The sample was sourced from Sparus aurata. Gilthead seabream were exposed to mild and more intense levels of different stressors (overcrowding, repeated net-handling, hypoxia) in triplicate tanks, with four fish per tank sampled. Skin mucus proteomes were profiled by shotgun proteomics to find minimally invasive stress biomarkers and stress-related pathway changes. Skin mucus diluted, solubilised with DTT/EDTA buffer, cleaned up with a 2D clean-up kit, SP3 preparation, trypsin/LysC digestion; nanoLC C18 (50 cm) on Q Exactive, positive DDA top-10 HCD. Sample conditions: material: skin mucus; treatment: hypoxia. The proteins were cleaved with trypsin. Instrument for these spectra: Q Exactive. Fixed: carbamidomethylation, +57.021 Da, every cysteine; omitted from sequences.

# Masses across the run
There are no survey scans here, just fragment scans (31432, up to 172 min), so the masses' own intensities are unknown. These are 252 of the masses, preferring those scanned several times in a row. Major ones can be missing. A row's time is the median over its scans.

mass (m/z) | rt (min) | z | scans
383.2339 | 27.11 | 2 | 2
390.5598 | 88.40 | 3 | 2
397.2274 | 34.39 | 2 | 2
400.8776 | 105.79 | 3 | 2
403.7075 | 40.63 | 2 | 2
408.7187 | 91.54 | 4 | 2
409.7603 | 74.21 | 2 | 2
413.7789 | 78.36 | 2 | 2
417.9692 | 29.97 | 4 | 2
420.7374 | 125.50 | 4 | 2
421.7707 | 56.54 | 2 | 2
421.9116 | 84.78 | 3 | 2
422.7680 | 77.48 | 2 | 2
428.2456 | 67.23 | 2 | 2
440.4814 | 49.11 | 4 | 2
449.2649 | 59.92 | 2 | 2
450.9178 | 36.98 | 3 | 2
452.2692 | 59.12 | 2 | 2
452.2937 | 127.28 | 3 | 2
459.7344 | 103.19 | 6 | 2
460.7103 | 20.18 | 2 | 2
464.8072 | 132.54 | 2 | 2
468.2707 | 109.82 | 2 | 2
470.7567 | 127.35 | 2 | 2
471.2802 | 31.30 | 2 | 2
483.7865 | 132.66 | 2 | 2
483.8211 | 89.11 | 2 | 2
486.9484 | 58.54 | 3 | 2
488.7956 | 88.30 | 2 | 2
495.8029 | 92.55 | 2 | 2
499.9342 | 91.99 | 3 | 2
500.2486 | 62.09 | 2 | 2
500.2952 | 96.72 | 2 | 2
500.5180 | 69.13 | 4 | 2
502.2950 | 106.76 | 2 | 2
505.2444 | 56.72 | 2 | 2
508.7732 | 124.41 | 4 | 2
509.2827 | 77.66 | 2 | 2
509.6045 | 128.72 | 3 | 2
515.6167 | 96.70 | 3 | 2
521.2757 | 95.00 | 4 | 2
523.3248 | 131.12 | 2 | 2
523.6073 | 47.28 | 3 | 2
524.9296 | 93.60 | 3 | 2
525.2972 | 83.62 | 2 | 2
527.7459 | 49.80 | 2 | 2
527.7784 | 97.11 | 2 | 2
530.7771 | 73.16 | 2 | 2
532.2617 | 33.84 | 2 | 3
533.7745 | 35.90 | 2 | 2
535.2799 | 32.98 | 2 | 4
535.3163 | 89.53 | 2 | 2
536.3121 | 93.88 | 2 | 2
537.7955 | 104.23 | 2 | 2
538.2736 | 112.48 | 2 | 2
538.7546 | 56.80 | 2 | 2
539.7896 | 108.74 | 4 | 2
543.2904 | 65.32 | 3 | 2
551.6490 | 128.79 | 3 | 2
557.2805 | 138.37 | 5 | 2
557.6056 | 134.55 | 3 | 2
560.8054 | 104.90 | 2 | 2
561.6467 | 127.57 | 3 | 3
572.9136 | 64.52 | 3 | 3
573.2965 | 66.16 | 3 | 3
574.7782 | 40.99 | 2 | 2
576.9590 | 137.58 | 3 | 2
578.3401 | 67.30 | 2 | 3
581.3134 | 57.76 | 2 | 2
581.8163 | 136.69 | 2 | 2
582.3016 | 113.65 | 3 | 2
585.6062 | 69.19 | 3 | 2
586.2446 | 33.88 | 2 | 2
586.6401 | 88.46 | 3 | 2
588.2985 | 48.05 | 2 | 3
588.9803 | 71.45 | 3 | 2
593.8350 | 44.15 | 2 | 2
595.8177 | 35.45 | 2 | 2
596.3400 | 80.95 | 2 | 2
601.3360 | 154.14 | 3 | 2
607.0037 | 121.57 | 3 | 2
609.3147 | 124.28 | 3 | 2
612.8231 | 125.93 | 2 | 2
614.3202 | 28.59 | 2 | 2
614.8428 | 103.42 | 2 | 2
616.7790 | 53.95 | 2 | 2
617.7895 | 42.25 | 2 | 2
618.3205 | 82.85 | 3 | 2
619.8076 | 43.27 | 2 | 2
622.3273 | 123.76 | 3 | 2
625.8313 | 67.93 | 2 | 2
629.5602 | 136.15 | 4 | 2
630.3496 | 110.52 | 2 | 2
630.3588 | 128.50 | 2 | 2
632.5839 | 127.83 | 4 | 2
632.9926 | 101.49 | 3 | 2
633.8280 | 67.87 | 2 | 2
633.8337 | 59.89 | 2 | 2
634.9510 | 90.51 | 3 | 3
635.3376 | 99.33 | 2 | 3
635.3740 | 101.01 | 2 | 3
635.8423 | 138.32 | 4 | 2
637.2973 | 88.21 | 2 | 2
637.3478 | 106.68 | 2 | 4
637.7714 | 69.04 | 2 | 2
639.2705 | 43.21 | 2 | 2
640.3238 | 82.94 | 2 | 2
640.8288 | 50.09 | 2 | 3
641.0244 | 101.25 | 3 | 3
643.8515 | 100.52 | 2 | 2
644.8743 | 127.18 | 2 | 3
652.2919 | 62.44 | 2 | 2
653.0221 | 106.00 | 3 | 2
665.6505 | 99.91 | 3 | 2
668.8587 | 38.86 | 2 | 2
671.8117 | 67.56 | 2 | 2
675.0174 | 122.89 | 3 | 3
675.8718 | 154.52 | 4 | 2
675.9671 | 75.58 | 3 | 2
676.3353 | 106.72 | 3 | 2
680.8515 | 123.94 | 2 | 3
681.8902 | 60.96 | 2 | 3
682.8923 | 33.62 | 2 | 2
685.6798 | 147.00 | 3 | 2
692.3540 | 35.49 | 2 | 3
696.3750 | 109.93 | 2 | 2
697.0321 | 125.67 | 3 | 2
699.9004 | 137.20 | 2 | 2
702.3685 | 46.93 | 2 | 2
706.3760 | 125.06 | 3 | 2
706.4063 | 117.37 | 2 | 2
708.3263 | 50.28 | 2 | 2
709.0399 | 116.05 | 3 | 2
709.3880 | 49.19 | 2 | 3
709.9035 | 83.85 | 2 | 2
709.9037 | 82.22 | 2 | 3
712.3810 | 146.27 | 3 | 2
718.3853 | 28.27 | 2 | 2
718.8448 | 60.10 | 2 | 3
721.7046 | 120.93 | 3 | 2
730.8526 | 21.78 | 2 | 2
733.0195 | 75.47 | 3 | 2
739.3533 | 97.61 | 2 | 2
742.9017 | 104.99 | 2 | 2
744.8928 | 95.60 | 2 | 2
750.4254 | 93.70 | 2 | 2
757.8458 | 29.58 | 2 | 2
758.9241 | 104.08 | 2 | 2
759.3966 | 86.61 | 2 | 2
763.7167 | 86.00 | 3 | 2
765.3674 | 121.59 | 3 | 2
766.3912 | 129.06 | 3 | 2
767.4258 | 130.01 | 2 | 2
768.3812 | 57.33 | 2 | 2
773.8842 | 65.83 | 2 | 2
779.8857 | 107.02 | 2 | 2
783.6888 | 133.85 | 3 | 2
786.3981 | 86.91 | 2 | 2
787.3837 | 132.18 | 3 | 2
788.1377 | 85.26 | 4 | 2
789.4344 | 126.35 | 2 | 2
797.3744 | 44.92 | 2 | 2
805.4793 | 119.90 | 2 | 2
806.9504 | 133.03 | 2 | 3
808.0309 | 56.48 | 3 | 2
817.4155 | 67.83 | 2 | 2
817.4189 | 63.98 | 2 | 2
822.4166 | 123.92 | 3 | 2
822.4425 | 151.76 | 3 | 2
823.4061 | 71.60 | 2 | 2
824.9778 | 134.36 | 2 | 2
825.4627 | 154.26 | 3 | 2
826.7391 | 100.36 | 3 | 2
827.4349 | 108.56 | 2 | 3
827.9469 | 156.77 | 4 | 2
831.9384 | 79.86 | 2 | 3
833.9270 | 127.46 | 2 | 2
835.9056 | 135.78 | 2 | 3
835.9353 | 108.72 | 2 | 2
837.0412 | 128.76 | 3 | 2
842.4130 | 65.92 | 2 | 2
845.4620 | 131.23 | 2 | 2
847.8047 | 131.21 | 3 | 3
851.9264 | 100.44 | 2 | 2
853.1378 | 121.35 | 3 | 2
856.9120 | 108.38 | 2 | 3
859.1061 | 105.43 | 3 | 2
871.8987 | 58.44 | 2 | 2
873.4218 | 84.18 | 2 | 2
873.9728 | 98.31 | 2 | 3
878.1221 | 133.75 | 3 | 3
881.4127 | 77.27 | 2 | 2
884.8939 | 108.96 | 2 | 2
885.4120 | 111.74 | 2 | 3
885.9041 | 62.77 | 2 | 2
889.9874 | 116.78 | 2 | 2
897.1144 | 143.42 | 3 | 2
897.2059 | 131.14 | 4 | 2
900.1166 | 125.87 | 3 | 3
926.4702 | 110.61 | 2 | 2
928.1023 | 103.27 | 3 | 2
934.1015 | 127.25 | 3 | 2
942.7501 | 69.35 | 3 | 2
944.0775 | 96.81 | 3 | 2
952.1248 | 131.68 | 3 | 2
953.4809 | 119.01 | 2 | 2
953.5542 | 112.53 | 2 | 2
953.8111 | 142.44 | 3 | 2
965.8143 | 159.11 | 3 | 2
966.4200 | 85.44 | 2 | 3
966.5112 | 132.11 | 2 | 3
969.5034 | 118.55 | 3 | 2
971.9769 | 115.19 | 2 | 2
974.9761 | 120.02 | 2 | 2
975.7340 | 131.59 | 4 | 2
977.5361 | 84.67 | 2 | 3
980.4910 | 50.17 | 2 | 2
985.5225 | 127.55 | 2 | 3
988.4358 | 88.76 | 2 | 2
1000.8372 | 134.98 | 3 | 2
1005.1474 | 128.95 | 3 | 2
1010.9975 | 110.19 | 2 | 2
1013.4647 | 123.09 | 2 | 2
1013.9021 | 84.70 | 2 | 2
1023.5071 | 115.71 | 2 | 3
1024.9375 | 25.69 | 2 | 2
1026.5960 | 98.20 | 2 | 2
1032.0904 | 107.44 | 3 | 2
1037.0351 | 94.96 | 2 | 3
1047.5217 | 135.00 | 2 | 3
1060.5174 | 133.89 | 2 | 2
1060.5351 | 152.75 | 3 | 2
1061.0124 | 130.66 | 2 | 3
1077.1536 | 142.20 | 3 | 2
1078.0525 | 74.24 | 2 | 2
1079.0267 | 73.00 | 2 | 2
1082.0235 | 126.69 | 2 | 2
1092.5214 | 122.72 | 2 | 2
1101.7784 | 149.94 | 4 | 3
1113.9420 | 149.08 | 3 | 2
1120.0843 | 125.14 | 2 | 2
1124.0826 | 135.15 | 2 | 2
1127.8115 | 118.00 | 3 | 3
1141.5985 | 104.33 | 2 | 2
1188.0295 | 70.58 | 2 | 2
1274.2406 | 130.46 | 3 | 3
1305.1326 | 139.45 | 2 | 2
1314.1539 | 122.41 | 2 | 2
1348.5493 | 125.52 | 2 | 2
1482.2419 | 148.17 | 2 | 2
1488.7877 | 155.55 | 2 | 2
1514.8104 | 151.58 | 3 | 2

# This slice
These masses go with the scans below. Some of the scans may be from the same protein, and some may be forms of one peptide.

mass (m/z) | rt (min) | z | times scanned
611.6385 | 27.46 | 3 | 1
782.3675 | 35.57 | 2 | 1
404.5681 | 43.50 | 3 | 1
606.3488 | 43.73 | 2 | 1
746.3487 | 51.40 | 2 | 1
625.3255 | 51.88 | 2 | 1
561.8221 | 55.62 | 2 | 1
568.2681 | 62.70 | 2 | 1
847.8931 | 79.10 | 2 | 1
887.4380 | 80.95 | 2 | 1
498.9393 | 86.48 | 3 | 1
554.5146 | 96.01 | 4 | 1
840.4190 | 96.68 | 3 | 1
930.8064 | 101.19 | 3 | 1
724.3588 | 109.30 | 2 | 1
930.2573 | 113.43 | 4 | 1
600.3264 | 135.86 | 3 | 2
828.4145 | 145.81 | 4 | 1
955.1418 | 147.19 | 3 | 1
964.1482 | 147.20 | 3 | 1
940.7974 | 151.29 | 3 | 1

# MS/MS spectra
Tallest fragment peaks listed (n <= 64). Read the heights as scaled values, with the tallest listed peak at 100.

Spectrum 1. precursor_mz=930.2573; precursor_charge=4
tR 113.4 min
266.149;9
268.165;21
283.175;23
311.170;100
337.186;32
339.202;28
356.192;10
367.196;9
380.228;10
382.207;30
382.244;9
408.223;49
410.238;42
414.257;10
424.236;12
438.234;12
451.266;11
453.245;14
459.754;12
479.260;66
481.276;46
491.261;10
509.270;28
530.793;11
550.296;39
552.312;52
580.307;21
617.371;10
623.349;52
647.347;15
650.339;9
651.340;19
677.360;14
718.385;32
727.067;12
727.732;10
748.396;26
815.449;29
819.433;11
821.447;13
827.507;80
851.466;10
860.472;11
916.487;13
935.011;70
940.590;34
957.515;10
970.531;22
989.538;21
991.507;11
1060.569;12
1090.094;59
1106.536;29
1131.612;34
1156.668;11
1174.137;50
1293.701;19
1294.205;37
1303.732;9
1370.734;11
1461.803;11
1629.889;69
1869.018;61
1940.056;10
Possible peptides: no confident match

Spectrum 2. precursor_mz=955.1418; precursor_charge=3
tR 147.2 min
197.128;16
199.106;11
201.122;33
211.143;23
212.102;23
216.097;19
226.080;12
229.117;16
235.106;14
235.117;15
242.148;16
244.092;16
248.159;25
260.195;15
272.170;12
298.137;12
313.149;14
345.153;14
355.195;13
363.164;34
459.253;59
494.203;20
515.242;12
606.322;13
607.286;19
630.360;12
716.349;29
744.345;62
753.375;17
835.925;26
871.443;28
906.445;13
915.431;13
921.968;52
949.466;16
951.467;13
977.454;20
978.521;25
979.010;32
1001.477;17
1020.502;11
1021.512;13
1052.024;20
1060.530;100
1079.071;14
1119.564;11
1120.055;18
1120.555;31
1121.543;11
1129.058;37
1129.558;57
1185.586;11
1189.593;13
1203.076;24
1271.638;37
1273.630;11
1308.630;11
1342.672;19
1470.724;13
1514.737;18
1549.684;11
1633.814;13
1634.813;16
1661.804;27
Possible peptides:
- FSQMLHPIFEEASNIVREEFPNTK (fairly confident)
Ion assignments:
197.128;16 unassigned
199.106;11 unassigned
201.122;33 unassigned
211.143;23 internal PI
212.102;23 internal PN
216.097;19 internal SQ
226.080;12 unassigned
229.117;16 unassigned
235.106;14 b2
235.117;15 internal HP
242.148;16 unassigned
244.092;16 unassigned
248.159;25 y2
260.195;15 unassigned
272.170;12 unassigned
298.137;12 unassigned
313.149;14 internal PNT
345.153;14 b3-H2O
355.195;13 unassigned
363.164;34 b3
459.253;59 y4
494.203;20 b4
515.242;12 unassigned
606.322;13 y5
607.286;19 b5
630.360;12 unassigned
716.349;29 a6
744.345;62 b6
753.375;17 unassigned
835.925;26 unassigned
871.443;28 unassigned
906.445;13 unassigned
915.431;13 unassigned
921.968;52 unassigned
949.466;16 parent-NH3+++
951.467;13 unassigned
977.454;20 unassigned
978.521;25 unassigned
979.010;32 unassigned
1001.477;17 unassigned
1020.502;11 y8
1021.512;13 y8 iso1
1052.024;20 y18-NH3++
1060.530;100 y18++
1079.071;14 unassigned
1119.564;11 y9
1120.055;18 y19-H2O++
1120.555;31 y19-H2O++ iso1
1121.543;11 unassigned
1129.058;37 y19++
1129.558;57 y19++ iso1
1185.586;11 unassigned
1189.593;13 unassigned
1203.076;24 b20++
1271.638;37 unassigned
1273.630;11 unassigned
1308.630;11 b22++
1342.672;19 unassigned
1470.724;13 unassigned
1514.737;18 unassigned
1549.684;11 unassigned
1633.814;13 y14
1634.813;16 y14 iso1
1661.804;27 unassigned

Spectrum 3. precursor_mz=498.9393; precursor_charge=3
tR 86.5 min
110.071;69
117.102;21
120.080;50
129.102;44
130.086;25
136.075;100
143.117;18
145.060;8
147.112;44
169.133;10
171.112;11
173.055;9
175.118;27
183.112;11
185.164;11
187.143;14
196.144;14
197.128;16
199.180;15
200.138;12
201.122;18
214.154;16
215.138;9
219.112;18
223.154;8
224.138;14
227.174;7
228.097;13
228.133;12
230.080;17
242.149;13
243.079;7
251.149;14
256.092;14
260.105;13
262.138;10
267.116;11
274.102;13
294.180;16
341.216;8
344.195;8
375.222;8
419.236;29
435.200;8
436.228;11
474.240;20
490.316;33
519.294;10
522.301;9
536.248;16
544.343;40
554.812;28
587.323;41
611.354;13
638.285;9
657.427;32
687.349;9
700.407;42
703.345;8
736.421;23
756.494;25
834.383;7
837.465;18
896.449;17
Possible peptides:
- DGTLASLHLINANR (confident)
Ion assignments:
110.071;69 imm H
117.102;21 unassigned
120.080;50 unassigned
129.102;44 unassigned
130.086;25 unassigned
136.075;100 unassigned
143.117;18 unassigned
145.060;8 a2
147.112;44 unassigned
169.133;10 unassigned
171.112;11 unassigned
173.055;9 b2
175.118;27 y1
183.112;11 unassigned
185.164;11 unassigned
187.143;14 unassigned
196.144;14 unassigned
197.128;16 unassigned
199.180;15 unassigned
200.138;12 unassigned
201.122;18 unassigned
214.154;16 unassigned
215.138;9 unassigned
219.112;18 unassigned
223.154;8 unassigned
224.138;14 unassigned
227.174;7 unassigned
228.097;13 unassigned
228.133;12 unassigned
230.080;17 unassigned
242.149;13 unassigned
243.079;7 unassigned
251.149;14 unassigned
256.092;14 b3-H2O
260.105;13 unassigned
262.138;10 unassigned
267.116;11 unassigned
274.102;13 b3
294.180;16 unassigned
341.216;8 internal LIN
344.195;8 unassigned
375.222;8 unassigned
419.236;29 y7++
435.200;8 unassigned
436.228;11 unassigned
474.240;20 y4
490.316;33 unassigned
519.294;10 y9++
522.301;9 unassigned
536.248;16 unassigned
544.343;40 unassigned
554.812;28 y10++
587.323;41 y5
611.354;13 y11++
638.285;9 unassigned
657.427;32 unassigned
687.349;9 unassigned
700.407;42 y6
703.345;8 unassigned
736.421;23 unassigned
756.494;25 unassigned
834.383;7 unassigned
837.465;18 y7
896.449;17 unassigned

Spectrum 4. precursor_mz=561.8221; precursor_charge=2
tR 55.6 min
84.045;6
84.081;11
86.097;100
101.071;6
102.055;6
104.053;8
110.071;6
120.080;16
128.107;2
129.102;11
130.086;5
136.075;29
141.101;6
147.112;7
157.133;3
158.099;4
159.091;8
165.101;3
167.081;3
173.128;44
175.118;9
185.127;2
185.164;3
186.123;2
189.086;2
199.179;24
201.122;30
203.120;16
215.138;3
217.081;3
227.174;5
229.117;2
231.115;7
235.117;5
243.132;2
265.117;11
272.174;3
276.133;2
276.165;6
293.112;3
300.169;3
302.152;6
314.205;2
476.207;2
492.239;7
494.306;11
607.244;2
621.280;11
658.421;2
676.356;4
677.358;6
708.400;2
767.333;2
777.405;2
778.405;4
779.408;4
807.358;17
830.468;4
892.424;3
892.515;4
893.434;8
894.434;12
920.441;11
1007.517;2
Possible peptides:
- MVAIVDPHIK (confident)
Ion assignments:
84.045;6 unassigned
84.081;11 imm K-NH3
86.097;100 imm L/I
101.071;6 unassigned
102.055;6 unassigned
104.053;8 imm M
110.071;6 imm H
120.080;16 unassigned
128.107;2 unassigned
129.102;11 y1-H2O
130.086;5 y1-NH3
136.075;29 unassigned
141.101;6 unassigned
147.112;7 y1
157.133;3 unassigned
158.099;4 unassigned
159.091;8 unassigned
165.101;3 unassigned
167.081;3 unassigned
173.128;44 unassigned
175.118;9 unassigned
185.127;2 unassigned
185.164;3 unassigned
186.123;2 unassigned
189.086;2 unassigned
199.179;24 unassigned
201.122;30 unassigned
203.120;16 a2
215.138;3 unassigned
217.081;3 unassigned
227.174;5 unassigned
229.117;2 unassigned
231.115;7 b2
235.117;5 unassigned
243.132;2 unassigned
265.117;11 unassigned
272.174;3 unassigned
276.133;2 unassigned
276.165;6 unassigned
293.112;3 unassigned
300.169;3 unassigned
302.152;6 b3
314.205;2 unassigned
476.207;2 unassigned
492.239;7 unassigned
494.306;11 y4
607.244;2 unassigned
621.280;11 unassigned
658.421;2 unassigned
676.356;4 unassigned
677.358;6 unassigned
708.400;2 y6
767.333;2 unassigned
777.405;2 unassigned
778.405;4 unassigned
779.408;4 unassigned
807.358;17 unassigned
830.468;4 unassigned
892.424;3 unassigned
892.515;4 y8
893.434;8 unassigned
894.434;12 unassigned
920.441;11 unassigned
1007.517;2 unassigned

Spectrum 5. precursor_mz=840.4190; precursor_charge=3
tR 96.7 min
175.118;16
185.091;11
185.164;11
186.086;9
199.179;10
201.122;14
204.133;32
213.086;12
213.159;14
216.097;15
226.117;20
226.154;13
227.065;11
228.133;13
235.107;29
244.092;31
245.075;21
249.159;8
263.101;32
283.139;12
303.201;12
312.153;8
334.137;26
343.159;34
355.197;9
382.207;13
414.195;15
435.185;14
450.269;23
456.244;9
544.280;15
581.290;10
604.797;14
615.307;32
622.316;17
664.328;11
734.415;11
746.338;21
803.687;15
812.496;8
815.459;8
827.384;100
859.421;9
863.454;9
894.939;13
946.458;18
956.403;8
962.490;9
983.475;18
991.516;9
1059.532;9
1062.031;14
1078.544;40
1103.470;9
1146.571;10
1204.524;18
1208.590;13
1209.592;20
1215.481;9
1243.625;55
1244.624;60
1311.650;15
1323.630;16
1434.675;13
Possible peptides:
- GILGNFEPKEPEPQGVPDGPGEGAK (fairly confident)
Ion assignments:
175.118;16 unassigned
185.091;11 unassigned
185.164;11 unassigned
186.086;9 unassigned
199.179;10 unassigned
201.122;14 y2-NH3
204.133;32 unassigned
213.086;12 unassigned
213.159;14 unassigned
216.097;15 unassigned
226.117;20 unassigned
226.154;13 unassigned
227.065;11 unassigned
228.133;13 unassigned
235.107;29 unassigned
244.092;31 internal GEG
245.075;21 unassigned
249.159;8 unassigned
263.101;32 unassigned
283.139;12 internal PQG
303.201;12 unassigned
312.153;8 internal VPD
334.137;26 unassigned
343.159;34 unassigned
355.197;9 internal EPK
382.207;13 internal PQGV
414.195;15 y9++
435.185;14 unassigned
450.269;23 unassigned
456.244;9 unassigned
544.280;15 unassigned
581.290;10 internal PKEPE
604.797;14 y13++
615.307;32 y7
622.316;17 unassigned
664.328;11 unassigned
734.415;11 unassigned
746.338;21 unassigned
803.687;15 unassigned
812.496;8 unassigned
815.459;8 unassigned
827.384;100 y9
859.421;9 unassigned
863.454;9 unassigned
894.939;13 y18++
946.458;18 unassigned
956.403;8 unassigned
962.490;9 unassigned
983.475;18 y11
991.516;9 unassigned
1059.532;9 unassigned
1062.031;14 unassigned
1078.544;40 unassigned
1103.470;9 unassigned
1146.571;10 unassigned
1204.524;18 unassigned
1208.590;13 y13
1209.592;20 unassigned
1215.481;9 unassigned
1243.625;55 unassigned
1244.624;60 unassigned
1311.650;15 b12
1323.630;16 unassigned
1434.675;13 y15

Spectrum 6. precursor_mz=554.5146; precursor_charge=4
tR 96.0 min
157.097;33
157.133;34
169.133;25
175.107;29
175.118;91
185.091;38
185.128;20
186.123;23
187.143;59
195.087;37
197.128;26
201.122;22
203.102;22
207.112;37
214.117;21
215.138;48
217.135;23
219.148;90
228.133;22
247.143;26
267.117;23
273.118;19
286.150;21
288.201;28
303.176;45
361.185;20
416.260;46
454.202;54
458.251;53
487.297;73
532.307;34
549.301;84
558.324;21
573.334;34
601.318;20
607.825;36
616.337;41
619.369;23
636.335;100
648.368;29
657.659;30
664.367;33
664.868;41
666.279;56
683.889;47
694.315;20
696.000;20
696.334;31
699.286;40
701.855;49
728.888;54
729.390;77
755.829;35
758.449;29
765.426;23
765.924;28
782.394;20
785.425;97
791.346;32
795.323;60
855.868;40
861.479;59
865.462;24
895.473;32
Possible peptides:
- EDARPDEMADRELAEALQR (confident)
Ion assignments:
157.097;33 unassigned
157.133;34 unassigned
169.133;25 unassigned
175.107;29 unassigned
175.118;91 y1
185.091;38 unassigned
185.128;20 unassigned
186.123;23 unassigned
187.143;59 unassigned
195.087;37 unassigned
197.128;26 unassigned
201.122;22 unassigned
203.102;22 unassigned
207.112;37 unassigned
214.117;21 unassigned
215.138;48 unassigned
217.135;23 unassigned
219.148;90 unassigned
228.133;22 unassigned
247.143;26 unassigned
267.117;23 unassigned
273.118;19 unassigned
286.150;21 y2-NH3
288.201;28 unassigned
303.176;45 y2
361.185;20 unassigned
416.260;46 y3
454.202;54 b4-H2O
458.251;53 unassigned
487.297;73 y4
532.307;34 unassigned
549.301;84 unassigned
558.324;21 unassigned
573.334;34 unassigned
601.318;20 unassigned
607.825;36 unassigned
616.337;41 y5
619.369;23 unassigned
636.335;100 y11++
648.368;29 unassigned
657.659;30 y17+++
664.367;33 unassigned
664.868;41 unassigned
666.279;56 b6-H2O
683.889;47 unassigned
694.315;20 unassigned
696.000;20 y18+++
696.334;31 y18+++ iso1
699.286;40 b12-H2O++
701.855;49 y12++
728.888;54 unassigned
729.390;77 unassigned
755.829;35 b13-H2O++
758.449;29 unassigned
765.426;23 unassigned
765.924;28 unassigned
782.394;20 unassigned
785.425;97 unassigned
791.346;32 b14-H2O++
795.323;60 b7-H2O
855.868;40 b15-H2O++
861.479;59 unassigned
865.462;24 unassigned
895.473;32 unassigned

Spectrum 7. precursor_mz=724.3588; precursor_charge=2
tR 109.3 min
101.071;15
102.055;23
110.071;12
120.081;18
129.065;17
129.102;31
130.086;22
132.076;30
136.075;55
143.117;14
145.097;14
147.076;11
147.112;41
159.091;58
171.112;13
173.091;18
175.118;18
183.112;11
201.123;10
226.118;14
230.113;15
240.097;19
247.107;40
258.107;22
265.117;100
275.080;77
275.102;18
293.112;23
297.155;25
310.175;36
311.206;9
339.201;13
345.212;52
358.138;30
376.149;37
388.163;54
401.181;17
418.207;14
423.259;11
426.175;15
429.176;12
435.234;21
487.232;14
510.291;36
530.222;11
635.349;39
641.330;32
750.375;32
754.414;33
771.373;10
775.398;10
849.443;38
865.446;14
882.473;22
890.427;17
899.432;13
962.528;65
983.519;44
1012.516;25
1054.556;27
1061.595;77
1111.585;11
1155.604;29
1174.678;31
Possible peptides:
- EYTATQLMSLYK (confident)
Ion assignments:
101.071;15 imm Q
102.055;23 a1
110.071;12 unassigned
120.081;18 unassigned
129.065;17 unassigned
129.102;31 y1-H2O
130.086;22 y1-NH3
132.076;30 unassigned
136.075;55 imm Y
143.117;14 unassigned
145.097;14 unassigned
147.076;11 unassigned
147.112;41 y1
159.091;58 unassigned
171.112;13 unassigned
173.091;18 unassigned
175.118;18 unassigned
183.112;11 unassigned
201.123;10 unassigned
226.118;14 unassigned
230.113;15 unassigned
240.097;19 unassigned
247.107;40 unassigned
258.107;22 unassigned
265.117;100 a2
275.080;77 unassigned
275.102;18 b2-H2O
293.112;23 b2
297.155;25 unassigned
310.175;36 y2
311.206;9 unassigned
339.201;13 unassigned
345.212;52 unassigned
358.138;30 unassigned
376.149;37 b3-H2O
388.163;54 unassigned
401.181;17 unassigned
418.207;14 unassigned
423.259;11 y3
426.175;15 unassigned
429.176;12 unassigned
435.234;21 unassigned
487.232;14 unassigned
510.291;36 y4
530.222;11 unassigned
635.349;39 unassigned
641.330;32 y5
750.375;32 unassigned
754.414;33 y6
771.373;10 unassigned
775.398;10 unassigned
849.443;38 unassigned
865.446;14 y7-NH3
882.473;22 y7
890.427;17 unassigned
899.432;13 unassigned
962.528;65 unassigned
983.519;44 y8
1012.516;25 unassigned
1054.556;27 y9
1061.595;77 unassigned
1111.585;11 unassigned
1155.604;29 y10
1174.678;31 unassigned

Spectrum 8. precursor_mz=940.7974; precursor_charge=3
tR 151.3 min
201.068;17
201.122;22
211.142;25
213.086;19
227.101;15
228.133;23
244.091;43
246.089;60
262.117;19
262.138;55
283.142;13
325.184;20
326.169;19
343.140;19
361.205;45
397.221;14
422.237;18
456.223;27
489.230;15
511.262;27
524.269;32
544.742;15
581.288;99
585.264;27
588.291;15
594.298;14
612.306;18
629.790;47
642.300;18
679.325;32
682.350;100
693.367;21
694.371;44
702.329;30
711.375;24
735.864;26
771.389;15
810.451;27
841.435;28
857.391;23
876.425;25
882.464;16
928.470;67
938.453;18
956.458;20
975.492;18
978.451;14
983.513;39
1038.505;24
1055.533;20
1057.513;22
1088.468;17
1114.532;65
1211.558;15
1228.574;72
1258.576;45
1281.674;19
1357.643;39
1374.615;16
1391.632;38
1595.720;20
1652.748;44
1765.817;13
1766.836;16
Possible peptides:
- MNPLWNTVVIGGFYNGESFLGYVDK (confident)
Ion assignments:
201.068;17 unassigned
201.122;22 internal TV
211.142;25 internal PL
213.086;19 unassigned
227.101;15 unassigned
228.133;23 internal IGG
244.091;43 unassigned
246.089;60 b2
262.117;19 internal GGF
262.138;55 y2
283.142;13 unassigned
325.184;20 internal NPL
326.169;19 unassigned
343.140;19 b3
361.205;45 y3
397.221;14 internal PLW
422.237;18 unassigned
456.223;27 b4
489.230;15 unassigned
511.262;27 internal NPLW
524.269;32 y4
544.742;15 unassigned
581.288;99 y5
585.264;27 unassigned
588.291;15 unassigned
594.298;14 unassigned
612.306;18 internal PLWNT
629.790;47 unassigned
642.300;18 b5
679.325;32 unassigned
682.350;100 unassigned
693.367;21 unassigned
694.371;44 y6
702.329;30 unassigned
711.375;24 internal PLWNTV
735.864;26 unassigned
771.389;15 unassigned
810.451;27 unassigned
841.435;28 y7
857.391;23 b7
876.425;25 unassigned
882.464;16 unassigned
928.470;67 y8
938.453;18 b8-H2O
956.458;20 b8
975.492;18 unassigned
978.451;14 unassigned
983.513;39 unassigned
1038.505;24 b9-NH3
1055.533;20 b9
1057.513;22 y9
1088.468;17 unassigned
1114.532;65 y10
1211.558;15 y11-NH3
1228.574;72 y11
1258.576;45 unassigned
1281.674;19 unassigned
1357.643;39 unassigned
1374.615;16 y12-NH3
1391.632;38 y12
1595.720;20 y14
1652.748;44 y15
1765.817;13 y16
1766.836;16 unassigned

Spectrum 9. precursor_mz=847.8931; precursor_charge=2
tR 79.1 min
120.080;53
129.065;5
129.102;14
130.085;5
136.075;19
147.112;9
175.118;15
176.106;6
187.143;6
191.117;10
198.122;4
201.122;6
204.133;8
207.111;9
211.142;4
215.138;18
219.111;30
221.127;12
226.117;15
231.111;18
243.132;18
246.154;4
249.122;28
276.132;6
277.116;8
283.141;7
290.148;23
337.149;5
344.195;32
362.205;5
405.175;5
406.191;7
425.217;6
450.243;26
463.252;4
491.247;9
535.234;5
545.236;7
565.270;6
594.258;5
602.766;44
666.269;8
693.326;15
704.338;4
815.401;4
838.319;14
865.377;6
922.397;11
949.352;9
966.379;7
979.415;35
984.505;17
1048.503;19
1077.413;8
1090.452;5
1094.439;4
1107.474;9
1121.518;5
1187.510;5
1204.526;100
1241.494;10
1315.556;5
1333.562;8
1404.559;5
Possible peptides:
- FTIEPQGGGDQDGFAR (confident)
Ion assignments:
120.080;53 imm F
129.065;5 unassigned
129.102;14 unassigned
130.085;5 unassigned
136.075;19 unassigned
147.112;9 unassigned
175.118;15 y1
176.106;6 unassigned
187.143;6 internal TI-CO
191.117;10 internal FA-CO
198.122;4 internal PQ-CO
201.122;6 unassigned
204.133;8 unassigned
207.111;9 unassigned
211.142;4 unassigned
215.138;18 internal TI
219.111;30 internal FA
221.127;12 a2
226.117;15 internal PQ
231.111;18 b2-H2O
243.132;18 internal IE
246.154;4 y2
249.122;28 b2
276.132;6 internal GFA
277.116;8 unassigned
283.141;7 internal PQG
290.148;23 unassigned
337.149;5 unassigned
344.195;32 b3-H2O
362.205;5 b3
405.175;5 unassigned
406.191;7 unassigned
425.217;6 unassigned
450.243;26 y4
463.252;4 a4
491.247;9 b4
535.234;5 unassigned
545.236;7 y11-H2O++
565.270;6 y5
594.258;5 y12-NH3++
602.766;44 y12++
666.269;8 unassigned
693.326;15 y6
704.338;4 unassigned
815.401;4 unassigned
838.319;14 unassigned
865.377;6 y8
922.397;11 y9
949.352;9 unassigned
966.379;7 unassigned
979.415;35 y10
984.505;17 unassigned
1048.503;19 unassigned
1077.413;8 unassigned
1090.452;5 y11-NH3
1094.439;4 unassigned
1107.474;9 y11
1121.518;5 unassigned
1187.510;5 y12-NH3
1204.526;100 y12
1241.494;10 unassigned
1315.556;5 y13-H2O
1333.562;8 y13
1404.559;5 unassigned

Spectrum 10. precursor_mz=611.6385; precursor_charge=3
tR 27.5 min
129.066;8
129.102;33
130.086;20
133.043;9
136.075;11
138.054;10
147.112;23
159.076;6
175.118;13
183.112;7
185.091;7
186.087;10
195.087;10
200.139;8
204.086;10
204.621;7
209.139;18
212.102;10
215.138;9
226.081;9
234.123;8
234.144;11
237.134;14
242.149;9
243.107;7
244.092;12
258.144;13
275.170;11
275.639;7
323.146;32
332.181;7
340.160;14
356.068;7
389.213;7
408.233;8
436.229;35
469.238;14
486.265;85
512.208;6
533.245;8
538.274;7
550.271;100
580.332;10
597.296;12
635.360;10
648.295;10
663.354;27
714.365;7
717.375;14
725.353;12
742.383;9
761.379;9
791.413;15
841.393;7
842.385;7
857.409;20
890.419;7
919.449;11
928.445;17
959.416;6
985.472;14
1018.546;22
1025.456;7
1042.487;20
Possible peptides:
- HGGAINLQNADQQPNQK (confident)
Ion assignments:
129.066;8 internal GA
129.102;33 y1-H2O
130.086;20 y1-NH3
133.043;9 unassigned
136.075;11 unassigned
138.054;10 unassigned
147.112;23 y1
159.076;6 unassigned
175.118;13 unassigned
183.112;7 unassigned
185.091;7 unassigned
186.087;10 internal NA
195.087;10 b2
200.139;8 unassigned
204.086;10 unassigned
204.621;7 unassigned
209.139;18 unassigned
212.102;10 internal PN
215.138;9 unassigned
226.081;9 unassigned
234.123;8 unassigned
234.144;11 unassigned
237.134;14 unassigned
242.149;9 internal LQ
243.107;7 internal QN
244.092;12 internal DQ
258.144;13 y2-NH3
275.170;11 y2
275.639;7 b6++
323.146;32 b4
332.181;7 b7++
340.160;14 internal QPN
356.068;7 unassigned
389.213;7 y3
408.233;8 a5
436.229;35 b5
469.238;14 y4-NH3
486.265;85 y4
512.208;6 unassigned
533.245;8 b6-NH3
538.274;7 unassigned
550.271;100 b6
580.332;10 unassigned
597.296;12 y5-NH3
635.360;10 a7
648.295;10 unassigned
663.354;27 b7
714.365;7 unassigned
717.375;14 unassigned
725.353;12 y6-NH3
742.383;9 y6
761.379;9 unassigned
791.413;15 b8
841.393;7 unassigned
842.385;7 unassigned
857.409;20 y7
890.419;7 unassigned
919.449;11 unassigned
928.445;17 y8
959.416;6 unassigned
985.472;14 unassigned
1018.546;22 unassigned
1025.456;7 y9-NH3
1042.487;20 y9

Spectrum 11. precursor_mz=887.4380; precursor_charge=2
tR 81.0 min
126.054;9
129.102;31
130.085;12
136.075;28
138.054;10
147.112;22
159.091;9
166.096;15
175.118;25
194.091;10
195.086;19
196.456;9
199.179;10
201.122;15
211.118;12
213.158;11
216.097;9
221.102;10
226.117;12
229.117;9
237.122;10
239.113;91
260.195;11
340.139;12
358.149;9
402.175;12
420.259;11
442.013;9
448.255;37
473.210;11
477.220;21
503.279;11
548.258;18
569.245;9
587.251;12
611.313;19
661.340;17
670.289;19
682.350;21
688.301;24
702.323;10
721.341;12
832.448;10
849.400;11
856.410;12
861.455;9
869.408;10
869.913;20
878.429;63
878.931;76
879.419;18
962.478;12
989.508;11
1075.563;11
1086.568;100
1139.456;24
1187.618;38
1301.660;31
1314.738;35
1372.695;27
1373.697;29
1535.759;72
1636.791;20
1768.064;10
Possible peptides:
- HTYANTPQSLLAGMNR (confident)
Ion assignments:
126.054;9 unassigned
129.102;31 unassigned
130.085;12 unassigned
136.075;28 imm Y
138.054;10 unassigned
147.112;22 unassigned
159.091;9 unassigned
166.096;15 unassigned
175.118;25 y1
194.091;10 unassigned
195.086;19 unassigned
196.456;9 unassigned
199.179;10 unassigned
201.122;15 internal SL
211.118;12 a2
213.158;11 unassigned
216.097;9 internal NT
221.102;10 b2-H2O
226.117;12 internal PQ
229.117;9 unassigned
237.122;10 unassigned
239.113;91 b2
260.195;11 unassigned
340.139;12 unassigned
358.149;9 unassigned
402.175;12 b3
420.259;11 unassigned
442.013;9 unassigned
448.255;37 unassigned
473.210;11 b4
477.220;21 y4
503.279;11 unassigned
548.258;18 y5
569.245;9 b5-H2O
587.251;12 b5
611.313;19 unassigned
661.340;17 y6
670.289;19 b6-H2O
682.350;21 unassigned
688.301;24 b6
702.323;10 unassigned
721.341;12 unassigned
832.448;10 unassigned
849.400;11 unassigned
856.410;12 unassigned
861.455;9 y8
869.408;10 unassigned
869.913;20 unassigned
878.429;63 parent-H2O++
878.931;76 parent-NH3++
879.419;18 unassigned
962.478;12 unassigned
989.508;11 y9
1075.563;11 unassigned
1086.568;100 y10
1139.456;24 unassigned
1187.618;38 y11
1301.660;31 y12
1314.738;35 unassigned
1372.695;27 y13
1373.697;29 y13 iso1
1535.759;72 y14
1636.791;20 y15
1768.064;10 unassigned

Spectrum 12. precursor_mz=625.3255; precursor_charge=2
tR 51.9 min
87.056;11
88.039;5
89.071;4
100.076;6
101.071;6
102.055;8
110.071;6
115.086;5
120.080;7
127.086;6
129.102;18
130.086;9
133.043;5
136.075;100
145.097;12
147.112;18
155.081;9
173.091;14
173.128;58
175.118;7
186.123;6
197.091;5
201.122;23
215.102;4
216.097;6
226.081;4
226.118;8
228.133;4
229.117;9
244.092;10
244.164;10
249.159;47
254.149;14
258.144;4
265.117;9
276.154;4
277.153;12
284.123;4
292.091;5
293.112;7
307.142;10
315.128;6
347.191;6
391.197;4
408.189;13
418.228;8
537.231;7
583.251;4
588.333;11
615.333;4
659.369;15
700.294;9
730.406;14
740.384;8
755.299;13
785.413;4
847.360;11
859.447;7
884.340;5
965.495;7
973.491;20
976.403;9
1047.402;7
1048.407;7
Possible peptides:
- YLNEAAGLAAEK (confident)
Ion assignments:
87.056;11 imm N
88.039;5 unassigned
89.071;4 unassigned
100.076;6 unassigned
101.071;6 unassigned
102.055;8 imm E
110.071;6 unassigned
115.086;5 unassigned
120.080;7 unassigned
127.086;6 unassigned
129.102;18 y1-H2O
130.086;9 y1-NH3
133.043;5 unassigned
136.075;100 imm Y
145.097;12 unassigned
147.112;18 y1
155.081;9 unassigned
173.091;14 unassigned
173.128;58 unassigned
175.118;7 unassigned
186.123;6 unassigned
197.091;5 unassigned
201.122;23 unassigned
215.102;4 unassigned
216.097;6 unassigned
226.081;4 unassigned
226.118;8 unassigned
228.133;4 unassigned
229.117;9 unassigned
244.092;10 unassigned
244.164;10 unassigned
249.159;47 a2
254.149;14 unassigned
258.144;4 y2-H2O
265.117;9 unassigned
276.154;4 y2
277.153;12 b2
284.123;4 unassigned
292.091;5 unassigned
293.112;7 unassigned
307.142;10 unassigned
315.128;6 internal NEA
347.191;6 y3
391.197;4 b3
408.189;13 unassigned
418.228;8 y4
537.231;7 unassigned
583.251;4 unassigned
588.333;11 y6
615.333;4 unassigned
659.369;15 y7
700.294;9 unassigned
730.406;14 y8
740.384;8 unassigned
755.299;13 unassigned
785.413;4 unassigned
847.360;11 unassigned
859.447;7 y9
884.340;5 unassigned
965.495;7 unassigned
973.491;20 y10
976.403;9 unassigned
1047.402;7 unassigned
1048.407;7 unassigned
Apparently also in the isolation window: ATVEFYETCK (2+, m/z 624.29): 173.091 [b2], 307.142 [y2], 408.189 [y3], 537.231 [y4], 700.294 [y5], 847.360 [y6], 976.403 [y7]

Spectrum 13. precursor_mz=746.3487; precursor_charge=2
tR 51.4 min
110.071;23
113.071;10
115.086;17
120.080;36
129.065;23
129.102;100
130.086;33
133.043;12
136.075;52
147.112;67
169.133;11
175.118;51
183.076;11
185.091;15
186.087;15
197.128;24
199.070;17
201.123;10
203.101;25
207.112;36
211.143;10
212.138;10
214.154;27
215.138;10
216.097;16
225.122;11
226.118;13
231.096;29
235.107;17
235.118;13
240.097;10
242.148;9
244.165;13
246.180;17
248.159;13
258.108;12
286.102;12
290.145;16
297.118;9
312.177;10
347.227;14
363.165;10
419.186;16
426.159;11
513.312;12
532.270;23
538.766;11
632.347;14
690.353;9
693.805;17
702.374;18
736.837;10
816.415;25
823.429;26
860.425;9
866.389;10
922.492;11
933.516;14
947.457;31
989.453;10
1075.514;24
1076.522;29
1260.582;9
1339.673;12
Possible peptides:
- TEGQQMNGIIEDR with an M+1 precursor (confident)
Ion assignments:
110.071;23 unassigned
113.071;10 unassigned
115.086;17 unassigned
120.080;36 unassigned
129.065;23 unassigned
129.102;100 unassigned
130.086;33 unassigned
133.043;12 unassigned
136.075;52 unassigned
147.112;67 unassigned
169.133;11 unassigned
175.118;51 y1
183.076;11 unassigned
185.091;15 unassigned
186.087;15 unassigned
197.128;24 unassigned
199.070;17 unassigned
201.123;10 unassigned
203.101;25 a2
207.112;36 unassigned
211.143;10 unassigned
212.138;10 unassigned
214.154;27 unassigned
215.138;10 unassigned
216.097;16 unassigned
225.122;11 unassigned
226.118;13 unassigned
231.096;29 b2
235.107;17 unassigned
235.118;13 unassigned
240.097;10 unassigned
242.148;9 unassigned
244.165;13 unassigned
246.180;17 unassigned
248.159;13 unassigned
258.108;12 unassigned
286.102;12 unassigned
290.145;16 y2
297.118;9 unassigned
312.177;10 unassigned
347.227;14 unassigned
363.165;10 unassigned
419.186;16 y3
426.159;11 unassigned
513.312;12 unassigned
532.270;23 y4
538.766;11 unassigned
632.347;14 unassigned
690.353;9 unassigned
693.805;17 unassigned
702.374;18 y6
736.837;10 parent-H2O++
816.415;25 y7
823.429;26 unassigned
860.425;9 unassigned
866.389;10 unassigned
922.492;11 unassigned
933.516;14 unassigned
947.457;31 y8
989.453;10 unassigned
1075.514;24 y9
1076.522;29 y9 iso1
1260.582;9 y11
1339.673;12 unassigned

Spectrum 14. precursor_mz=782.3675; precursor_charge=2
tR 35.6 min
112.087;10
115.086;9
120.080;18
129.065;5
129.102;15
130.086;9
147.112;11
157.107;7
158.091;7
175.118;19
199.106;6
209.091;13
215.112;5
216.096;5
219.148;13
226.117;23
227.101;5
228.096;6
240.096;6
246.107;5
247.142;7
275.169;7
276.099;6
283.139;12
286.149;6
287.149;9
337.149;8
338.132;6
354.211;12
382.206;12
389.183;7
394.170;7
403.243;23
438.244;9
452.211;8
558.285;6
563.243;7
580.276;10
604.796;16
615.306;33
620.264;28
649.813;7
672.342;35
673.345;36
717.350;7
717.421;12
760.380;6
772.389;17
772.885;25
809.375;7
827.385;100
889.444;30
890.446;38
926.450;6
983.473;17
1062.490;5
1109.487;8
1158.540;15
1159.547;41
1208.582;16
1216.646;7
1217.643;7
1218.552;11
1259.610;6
Against scan 5, this peptide measures about 955.51 Da lighter. The peaks in common include scan 5's y7, y9, y11, y13 and y13++.
Possible peptides:
- EPEPQGVPDGPGEGAK (confident)
Ion assignments:
112.087;10 unassigned
115.086;9 unassigned
120.080;18 unassigned
129.065;5 unassigned
129.102;15 y1-H2O
130.086;9 y1-NH3
147.112;11 y1
157.107;7 unassigned
158.091;7 unassigned
175.118;19 unassigned
199.106;6 a2
209.091;13 b2-H2O
215.112;5 unassigned
216.096;5 unassigned
219.148;13 unassigned
226.117;23 unassigned
227.101;5 b2
228.096;6 unassigned
240.096;6 unassigned
246.107;5 unassigned
247.142;7 unassigned
275.169;7 y3
276.099;6 unassigned
283.139;12 internal PQG
286.149;6 unassigned
287.149;9 unassigned
337.149;8 unassigned
338.132;6 b3-H2O
354.211;12 unassigned
382.206;12 internal PQGV
389.183;7 unassigned
394.170;7 unassigned
403.243;23 unassigned
438.244;9 unassigned
452.211;8 internal PEPQ
558.285;6 y6
563.243;7 b5-H2O
580.276;10 unassigned
604.796;16 y13++
615.306;33 y7
620.264;28 b6-H2O
649.813;7 unassigned
672.342;35 unassigned
673.345;36 unassigned
717.350;7 unassigned
717.421;12 unassigned
760.380;6 unassigned
772.389;17 unassigned
772.885;25 unassigned
809.375;7 y9-H2O
827.385;100 y9
889.444;30 unassigned
890.446;38 unassigned
926.450;6 y10
983.473;17 y11
1062.490;5 unassigned
1109.487;8 unassigned
1158.540;15 unassigned
1159.547;41 unassigned
1208.582;16 y13
1216.646;7 unassigned
1217.643;7 unassigned
1218.552;11 unassigned
1259.610;6 unassigned

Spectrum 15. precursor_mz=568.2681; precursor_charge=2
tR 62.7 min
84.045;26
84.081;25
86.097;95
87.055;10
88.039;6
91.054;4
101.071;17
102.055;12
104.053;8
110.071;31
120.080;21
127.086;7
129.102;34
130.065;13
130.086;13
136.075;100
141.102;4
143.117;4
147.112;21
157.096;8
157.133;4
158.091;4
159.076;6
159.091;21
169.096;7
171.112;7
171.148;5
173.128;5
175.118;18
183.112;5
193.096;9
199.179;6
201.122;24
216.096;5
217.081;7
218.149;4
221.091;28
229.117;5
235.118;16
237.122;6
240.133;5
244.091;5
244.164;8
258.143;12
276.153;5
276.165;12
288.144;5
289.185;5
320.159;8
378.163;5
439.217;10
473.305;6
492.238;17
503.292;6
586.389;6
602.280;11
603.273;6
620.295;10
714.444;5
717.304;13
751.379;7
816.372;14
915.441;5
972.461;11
Possible peptides:
- YGVVDYYEK (confident)
Ion assignments:
84.045;26 imm E-H2O
84.081;25 imm K-NH3
86.097;95 unassigned
87.055;10 unassigned
88.039;6 imm D
91.054;4 unassigned
101.071;17 unassigned
102.055;12 imm E
104.053;8 unassigned
110.071;31 unassigned
120.080;21 unassigned
127.086;7 unassigned
129.102;34 y1-H2O
130.065;13 unassigned
130.086;13 y1-NH3
136.075;100 imm Y
141.102;4 unassigned
143.117;4 unassigned
147.112;21 y1
157.096;8 unassigned
157.133;4 unassigned
158.091;4 unassigned
159.076;6 unassigned
159.091;21 unassigned
169.096;7 unassigned
171.112;7 unassigned
171.148;5 unassigned
173.128;5 unassigned
175.118;18 unassigned
183.112;5 unassigned
193.096;9 a2
199.179;6 unassigned
201.122;24 unassigned
216.096;5 unassigned
217.081;7 unassigned
218.149;4 unassigned
221.091;28 b2
229.117;5 unassigned
235.118;16 unassigned
237.122;6 unassigned
240.133;5 unassigned
244.091;5 unassigned
244.164;8 unassigned
258.143;12 y2-H2O
276.153;5 y2
276.165;12 unassigned
288.144;5 unassigned
289.185;5 unassigned
320.159;8 b3
378.163;5 internal VDY
439.217;10 y3
473.305;6 unassigned
492.238;17 unassigned
503.292;6 unassigned
586.389;6 unassigned
602.280;11 y4
603.273;6 unassigned
620.295;10 unassigned
714.444;5 unassigned
717.304;13 y5
751.379;7 unassigned
816.372;14 y6
915.441;5 y7
972.461;11 y8
Apparently also in the isolation window: VGTYQLAIAAK (2+, m/z 567.83): 157.096 [b2], 218.149 [y2], 289.185 [y3], 473.305 [y5], 586.389 [y6], 714.444 [y7]

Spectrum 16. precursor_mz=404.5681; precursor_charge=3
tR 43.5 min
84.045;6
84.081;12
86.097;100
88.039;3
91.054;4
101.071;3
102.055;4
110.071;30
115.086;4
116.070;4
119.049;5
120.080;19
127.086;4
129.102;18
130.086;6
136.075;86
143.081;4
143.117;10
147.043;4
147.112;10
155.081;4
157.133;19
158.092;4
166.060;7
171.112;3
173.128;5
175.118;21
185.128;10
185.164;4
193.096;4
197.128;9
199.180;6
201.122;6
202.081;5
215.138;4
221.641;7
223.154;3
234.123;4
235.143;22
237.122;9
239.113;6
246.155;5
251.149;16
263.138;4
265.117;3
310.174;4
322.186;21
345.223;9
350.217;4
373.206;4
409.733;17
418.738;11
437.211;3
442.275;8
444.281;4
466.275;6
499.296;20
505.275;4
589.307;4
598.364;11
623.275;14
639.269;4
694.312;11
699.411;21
Possible peptides:
- YVIHTVGPVAR (confident)
Ion assignments:
84.045;6 unassigned
84.081;12 unassigned
86.097;100 imm L/I
88.039;3 unassigned
91.054;4 unassigned
101.071;3 unassigned
102.055;4 unassigned
110.071;30 imm H
115.086;4 unassigned
116.070;4 unassigned
119.049;5 unassigned
120.080;19 unassigned
127.086;4 internal GP-CO
129.102;18 unassigned
130.086;6 unassigned
136.075;86 imm Y
143.081;4 unassigned
143.117;10 internal VA-CO
147.043;4 unassigned
147.112;10 unassigned
155.081;4 internal GP
157.133;19 unassigned
158.092;4 y1-NH3
166.060;7 unassigned
171.112;3 internal VA
173.128;5 internal TV-CO
175.118;21 y1
185.128;10 unassigned
185.164;4 unassigned
193.096;4 unassigned
197.128;9 internal PV
199.180;6 unassigned
201.122;6 internal TV
202.081;5 unassigned
215.138;4 unassigned
221.641;7 y4++
223.154;3 internal IH-CO
234.123;4 unassigned
235.143;22 a2
237.122;9 unassigned
239.113;6 internal HT
246.155;5 y2
251.149;16 internal IH
263.138;4 b2
265.117;3 unassigned
310.174;4 unassigned
322.186;21 unassigned
345.223;9 y3
350.217;4 internal VIH
373.206;4 unassigned
409.733;17 y8-H2O++
418.738;11 y8++
437.211;3 unassigned
442.275;8 y4
444.281;4 unassigned
466.275;6 y9-H2O++
499.296;20 y5
505.275;4 unassigned
589.307;4 unassigned
598.364;11 y6
623.275;14 unassigned
639.269;4 unassigned
694.312;11 unassigned
699.411;21 y7

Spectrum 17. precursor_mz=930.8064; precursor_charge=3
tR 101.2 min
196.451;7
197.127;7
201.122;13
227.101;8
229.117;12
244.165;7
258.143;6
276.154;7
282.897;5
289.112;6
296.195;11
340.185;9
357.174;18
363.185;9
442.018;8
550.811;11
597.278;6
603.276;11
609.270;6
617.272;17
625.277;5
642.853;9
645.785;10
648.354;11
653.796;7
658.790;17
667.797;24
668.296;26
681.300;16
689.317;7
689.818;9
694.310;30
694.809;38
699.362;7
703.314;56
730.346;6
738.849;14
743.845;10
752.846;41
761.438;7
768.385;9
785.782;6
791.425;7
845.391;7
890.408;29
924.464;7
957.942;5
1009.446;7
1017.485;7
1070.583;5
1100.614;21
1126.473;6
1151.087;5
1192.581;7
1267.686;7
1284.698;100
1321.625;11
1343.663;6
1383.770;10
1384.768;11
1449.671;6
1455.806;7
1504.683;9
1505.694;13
Possible peptides: no reliable match

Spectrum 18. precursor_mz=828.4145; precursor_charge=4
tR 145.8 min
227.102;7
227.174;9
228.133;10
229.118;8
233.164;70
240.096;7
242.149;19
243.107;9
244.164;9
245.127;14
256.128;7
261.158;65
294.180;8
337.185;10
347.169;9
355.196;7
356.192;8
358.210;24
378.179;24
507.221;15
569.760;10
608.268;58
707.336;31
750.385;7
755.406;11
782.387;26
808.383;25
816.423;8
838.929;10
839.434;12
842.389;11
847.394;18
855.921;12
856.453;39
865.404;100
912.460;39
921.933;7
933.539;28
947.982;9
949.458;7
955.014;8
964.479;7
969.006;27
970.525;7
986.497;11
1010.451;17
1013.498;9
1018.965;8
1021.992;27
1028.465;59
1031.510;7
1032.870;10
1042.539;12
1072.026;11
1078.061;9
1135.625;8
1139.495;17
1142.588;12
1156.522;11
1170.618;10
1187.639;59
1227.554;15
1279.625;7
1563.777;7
Possible peptides:
- IFIGNLSQHAGKEEVEALFAQYGTVTECAK (fairly confident)
Ion assignments:
227.102;7 unassigned
227.174;9 unassigned
228.133;10 internal NL
229.118;8 internal EV
233.164;70 a2
240.096;7 unassigned
242.149;19 unassigned
243.107;9 unassigned
244.164;9 unassigned
245.127;14 unassigned
256.128;7 unassigned
261.158;65 b2
294.180;8 unassigned
337.185;10 unassigned
347.169;9 internal FAQ
355.196;7 unassigned
356.192;8 unassigned
358.210;24 unassigned
378.179;24 y3
507.221;15 y4
569.760;10 y10-H2O++
608.268;58 y5
707.336;31 y6
750.385;7 unassigned
755.406;11 unassigned
782.387;26 unassigned
808.383;25 y7
816.423;8 unassigned
838.929;10 unassigned
839.434;12 unassigned
842.389;11 unassigned
847.394;18 y8-H2O
855.921;12 unassigned
856.453;39 b8-NH3
865.404;100 y8
912.460;39 b17++
921.933;7 unassigned
933.539;28 unassigned
947.982;9 unassigned
949.458;7 unassigned
955.014;8 unassigned
964.479;7 unassigned
969.006;27 b18++
970.525;7 unassigned
986.497;11 unassigned
1010.451;17 y9-H2O
1013.498;9 unassigned
1018.965;8 unassigned
1021.992;27 unassigned
1028.465;59 y9
1031.510;7 unassigned
1032.870;10 unassigned
1042.539;12 b19++
1072.026;11 unassigned
1078.061;9 b20++
1135.625;8 unassigned
1139.495;17 y10-NH3
1142.588;12 unassigned
1156.522;11 y10
1170.618;10 unassigned
1187.639;59 unassigned
1227.554;15 y11
1279.625;7 unassigned
1563.777;7 unassigned

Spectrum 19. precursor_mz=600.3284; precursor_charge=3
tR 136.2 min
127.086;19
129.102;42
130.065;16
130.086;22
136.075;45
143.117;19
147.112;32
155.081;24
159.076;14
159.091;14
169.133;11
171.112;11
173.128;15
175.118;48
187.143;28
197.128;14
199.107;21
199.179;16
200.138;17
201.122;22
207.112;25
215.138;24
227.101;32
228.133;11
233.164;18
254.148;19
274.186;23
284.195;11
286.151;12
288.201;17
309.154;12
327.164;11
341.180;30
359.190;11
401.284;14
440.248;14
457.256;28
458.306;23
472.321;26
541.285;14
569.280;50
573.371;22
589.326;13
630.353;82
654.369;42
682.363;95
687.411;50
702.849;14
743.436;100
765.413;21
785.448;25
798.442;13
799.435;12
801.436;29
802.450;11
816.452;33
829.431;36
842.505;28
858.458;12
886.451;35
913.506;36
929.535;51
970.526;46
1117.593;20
Possible peptides:
- REPWLFGPENTALIR (fairly confident)
Ion assignments:
127.086;19 unassigned
129.102;42 unassigned
130.065;16 unassigned
130.086;22 unassigned
136.075;45 unassigned
143.117;19 unassigned
147.112;32 unassigned
155.081;24 unassigned
159.076;14 unassigned
159.091;14 imm W
169.133;11 unassigned
171.112;11 unassigned
173.128;15 unassigned
175.118;48 y1
187.143;28 unassigned
197.128;14 unassigned
199.107;21 unassigned
199.179;16 unassigned
200.138;17 unassigned
201.122;22 unassigned
207.112;25 unassigned
215.138;24 unassigned
227.101;32 unassigned
228.133;11 unassigned
233.164;18 unassigned
254.148;19 unassigned
274.186;23 unassigned
284.195;11 unassigned
286.151;12 b2
288.201;17 y2
309.154;12 unassigned
327.164;11 unassigned
341.180;30 unassigned
359.190;11 unassigned
401.284;14 y3
440.248;14 unassigned
457.256;28 y8++
458.306;23 unassigned
472.321;26 y4
541.285;14 a4
569.280;50 b4
573.371;22 y5
589.326;13 unassigned
630.353;82 unassigned
654.369;42 a5
682.363;95 b5
687.411;50 y6
702.849;14 unassigned
743.436;100 unassigned
765.413;21 unassigned
785.448;25 unassigned
798.442;13 y7-H2O
799.435;12 unassigned
801.436;29 a6
802.450;11 unassigned
816.452;33 y7
829.431;36 b6
842.505;28 unassigned
858.458;12 a7
886.451;35 b7
913.506;36 y8
929.535;51 unassigned
970.526;46 y9
1117.593;20 y10

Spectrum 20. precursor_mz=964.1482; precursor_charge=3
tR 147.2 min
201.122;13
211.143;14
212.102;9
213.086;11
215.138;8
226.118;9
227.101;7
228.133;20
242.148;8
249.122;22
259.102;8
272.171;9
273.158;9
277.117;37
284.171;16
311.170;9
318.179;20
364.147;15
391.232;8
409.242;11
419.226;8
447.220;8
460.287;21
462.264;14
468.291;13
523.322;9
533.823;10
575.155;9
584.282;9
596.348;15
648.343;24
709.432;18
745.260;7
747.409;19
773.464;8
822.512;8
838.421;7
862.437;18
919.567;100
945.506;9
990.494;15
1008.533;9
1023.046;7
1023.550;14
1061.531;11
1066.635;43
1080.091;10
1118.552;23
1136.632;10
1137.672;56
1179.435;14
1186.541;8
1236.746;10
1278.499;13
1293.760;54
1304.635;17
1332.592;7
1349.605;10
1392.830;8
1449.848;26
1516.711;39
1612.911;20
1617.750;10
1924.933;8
Possible peptides:
- AVFESADDDGGDVYGVGVAFPLLQALHK (confident)
Ion assignments:
201.122;13 unassigned
211.143;14 internal PL
212.102;9 unassigned
213.086;11 unassigned
215.138;8 unassigned
226.118;9 unassigned
227.101;7 unassigned
228.133;20 internal GVA
242.148;8 internal LQ
249.122;22 internal FE-CO
259.102;8 unassigned
272.171;9 unassigned
273.158;9 unassigned
277.117;37 internal FE
284.171;16 y2
311.170;9 unassigned
318.179;20 b3
364.147;15 internal FES
391.232;8 unassigned
409.242;11 unassigned
419.226;8 a4
447.220;8 b4
460.287;21 y8++
462.264;14 unassigned
468.291;13 y4
523.322;9 internal PLLQA
533.823;10 y9++
575.155;9 unassigned
584.282;9 unassigned
596.348;15 y5
648.343;24 unassigned
709.432;18 y6
745.260;7 unassigned
747.409;19 unassigned
773.464;8 unassigned
822.512;8 y7
838.421;7 unassigned
862.437;18 unassigned
919.567;100 y8
945.506;9 unassigned
990.494;15 unassigned
1008.533;9 unassigned
1023.046;7 unassigned
1023.550;14 unassigned
1061.531;11 unassigned
1066.635;43 y9
1080.091;10 unassigned
1118.552;23 unassigned
1136.632;10 unassigned
1137.672;56 y10
1179.435;14 b12
1186.541;8 unassigned
1236.746;10 y11
1278.499;13 b13
1293.760;54 y12
1304.635;17 unassigned
1332.592;7 unassigned
1349.605;10 unassigned
1392.830;8 y13
1449.848;26 y14
1516.711;39 unassigned
1612.911;20 y15
1617.750;10 unassigned
1924.933;8 unassigned

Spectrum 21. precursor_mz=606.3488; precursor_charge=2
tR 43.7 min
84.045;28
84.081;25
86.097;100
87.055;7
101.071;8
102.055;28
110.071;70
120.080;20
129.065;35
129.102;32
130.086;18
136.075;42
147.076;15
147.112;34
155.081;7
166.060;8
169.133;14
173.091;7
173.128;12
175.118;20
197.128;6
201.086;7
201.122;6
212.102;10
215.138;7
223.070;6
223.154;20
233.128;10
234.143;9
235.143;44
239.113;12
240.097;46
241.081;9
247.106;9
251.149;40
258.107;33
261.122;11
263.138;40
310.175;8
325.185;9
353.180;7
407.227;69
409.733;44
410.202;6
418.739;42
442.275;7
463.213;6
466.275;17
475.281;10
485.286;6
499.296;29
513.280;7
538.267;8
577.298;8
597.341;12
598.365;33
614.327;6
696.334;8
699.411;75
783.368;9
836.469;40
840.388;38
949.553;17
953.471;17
The same neutral mass as scan 16, at another charge and at about the same time. Recurring here: scan 16's b2, y1, y4, y5, y6, y7 and y8++.
Possible peptides:
- YVIHTVGPVAR (confident)
Ion assignments:
84.045;28 unassigned
84.081;25 unassigned
86.097;100 imm L/I
87.055;7 unassigned
101.071;8 unassigned
102.055;28 unassigned
110.071;70 imm H
120.080;20 unassigned
129.065;35 unassigned
129.102;32 unassigned
130.086;18 unassigned
136.075;42 imm Y
147.076;15 unassigned
147.112;34 unassigned
155.081;7 internal GP
166.060;8 unassigned
169.133;14 internal PV-CO
173.091;7 unassigned
173.128;12 internal TV-CO
175.118;20 y1
197.128;6 internal PV
201.086;7 unassigned
201.122;6 internal TV
212.102;10 unassigned
215.138;7 unassigned
223.070;6 unassigned
223.154;20 internal IH-CO
233.128;10 unassigned
234.143;9 unassigned
235.143;44 a2
239.113;12 internal HT
240.097;46 unassigned
241.081;9 unassigned
247.106;9 unassigned
251.149;40 internal IH
258.107;33 unassigned
261.122;11 unassigned
263.138;40 b2
310.175;8 unassigned
325.185;9 internal GPVA
353.180;7 unassigned
407.227;69 unassigned
409.733;44 y8-H2O++
410.202;6 unassigned
418.739;42 y8++
442.275;7 y4
463.213;6 unassigned
466.275;17 y9-H2O++
475.281;10 y9++
485.286;6 a4
499.296;29 y5
513.280;7 b4
538.267;8 unassigned
577.298;8 unassigned
597.341;12 parent-H2O++
598.365;33 y6
614.327;6 b5
696.334;8 unassigned
699.411;75 y7
783.368;9 unassigned
836.469;40 y8
840.388;38 unassigned
949.553;17 y9
953.471;17 unassigned

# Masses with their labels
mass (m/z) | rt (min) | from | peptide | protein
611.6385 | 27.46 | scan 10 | HGGAINLQNADQQPNQK | GALNT7
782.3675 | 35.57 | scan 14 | EPEPQGVPDGPGEGAK | GALNT7
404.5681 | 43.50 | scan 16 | YVIHTVGPVAR | macrod2
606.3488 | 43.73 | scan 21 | YVIHTVGPVAR | macrod2
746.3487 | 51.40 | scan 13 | TEGQQMNGIIEDR with an M+1 precursor | ARFGEF2
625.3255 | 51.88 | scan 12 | YLNEAAGLAAEK | XRN1
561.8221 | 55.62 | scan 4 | MVAIVDPHIK | GANAB
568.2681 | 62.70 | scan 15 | YGVVDYYEK | RNA binding motif protein 4.3 (A0A671XUQ8)
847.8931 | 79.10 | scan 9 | FTIEPQGGGDQDGFAR | GALNT7
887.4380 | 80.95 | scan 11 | HTYANTPQSLLAGMNR | ABCE1
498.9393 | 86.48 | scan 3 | DGTLASLHLINANR | man2c1
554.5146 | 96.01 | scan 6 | EDARPDEMADRELAEALQR | DDI2
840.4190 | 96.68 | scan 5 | GILGNFEPKEPEPQGVPDGPGEGAK | GALNT7
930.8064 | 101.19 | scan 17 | unknown | -
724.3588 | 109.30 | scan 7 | EYTATQLMSLYK | FARSB
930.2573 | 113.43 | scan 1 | unknown | -
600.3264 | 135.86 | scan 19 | REPWLFGPENTALIR | GANAB
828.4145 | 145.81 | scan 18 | IFIGNLSQHAGKEEVEALFAQYGTVTECAK | RNA binding motif protein 4.3 (A0A671XUQ8)
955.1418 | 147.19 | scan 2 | FSQMLHPIFEEASNIVREEFPNTK | ERP44
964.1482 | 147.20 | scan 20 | AVFESADDDGGDVYGVGVAFPLLQALHK | Cytosolic 5'-nucleotidase 1B-like (A0A671YJJ7)
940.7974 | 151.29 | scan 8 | MNPLWNTVVIGGFYNGESFLGYVDK | Proteasome subunit beta type-4 (A0A024CHG3)

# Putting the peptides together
- Scans 4 and 19: 2 peptides of Neutral alpha-glucosidase AB (GANAB, A0A671WPC5). These scans cover residues 472-481 and 692-706 of its 951 residues.
- Scans 5, 9, 10 and 14: 4 peptides of Polypeptide N-acetylgalactosaminyltransferase (GALNT7, A0A671V8W3). These scans cover residues 78-94, 119-143 and 388-403 of its 707 residues.
- Scans 15 and 18: 2 peptides of RNA binding motif protein 4.3 (LOC115589474, A0A671XUQ8). These scans cover residues 4-33 and 224-232 of its 347 residues.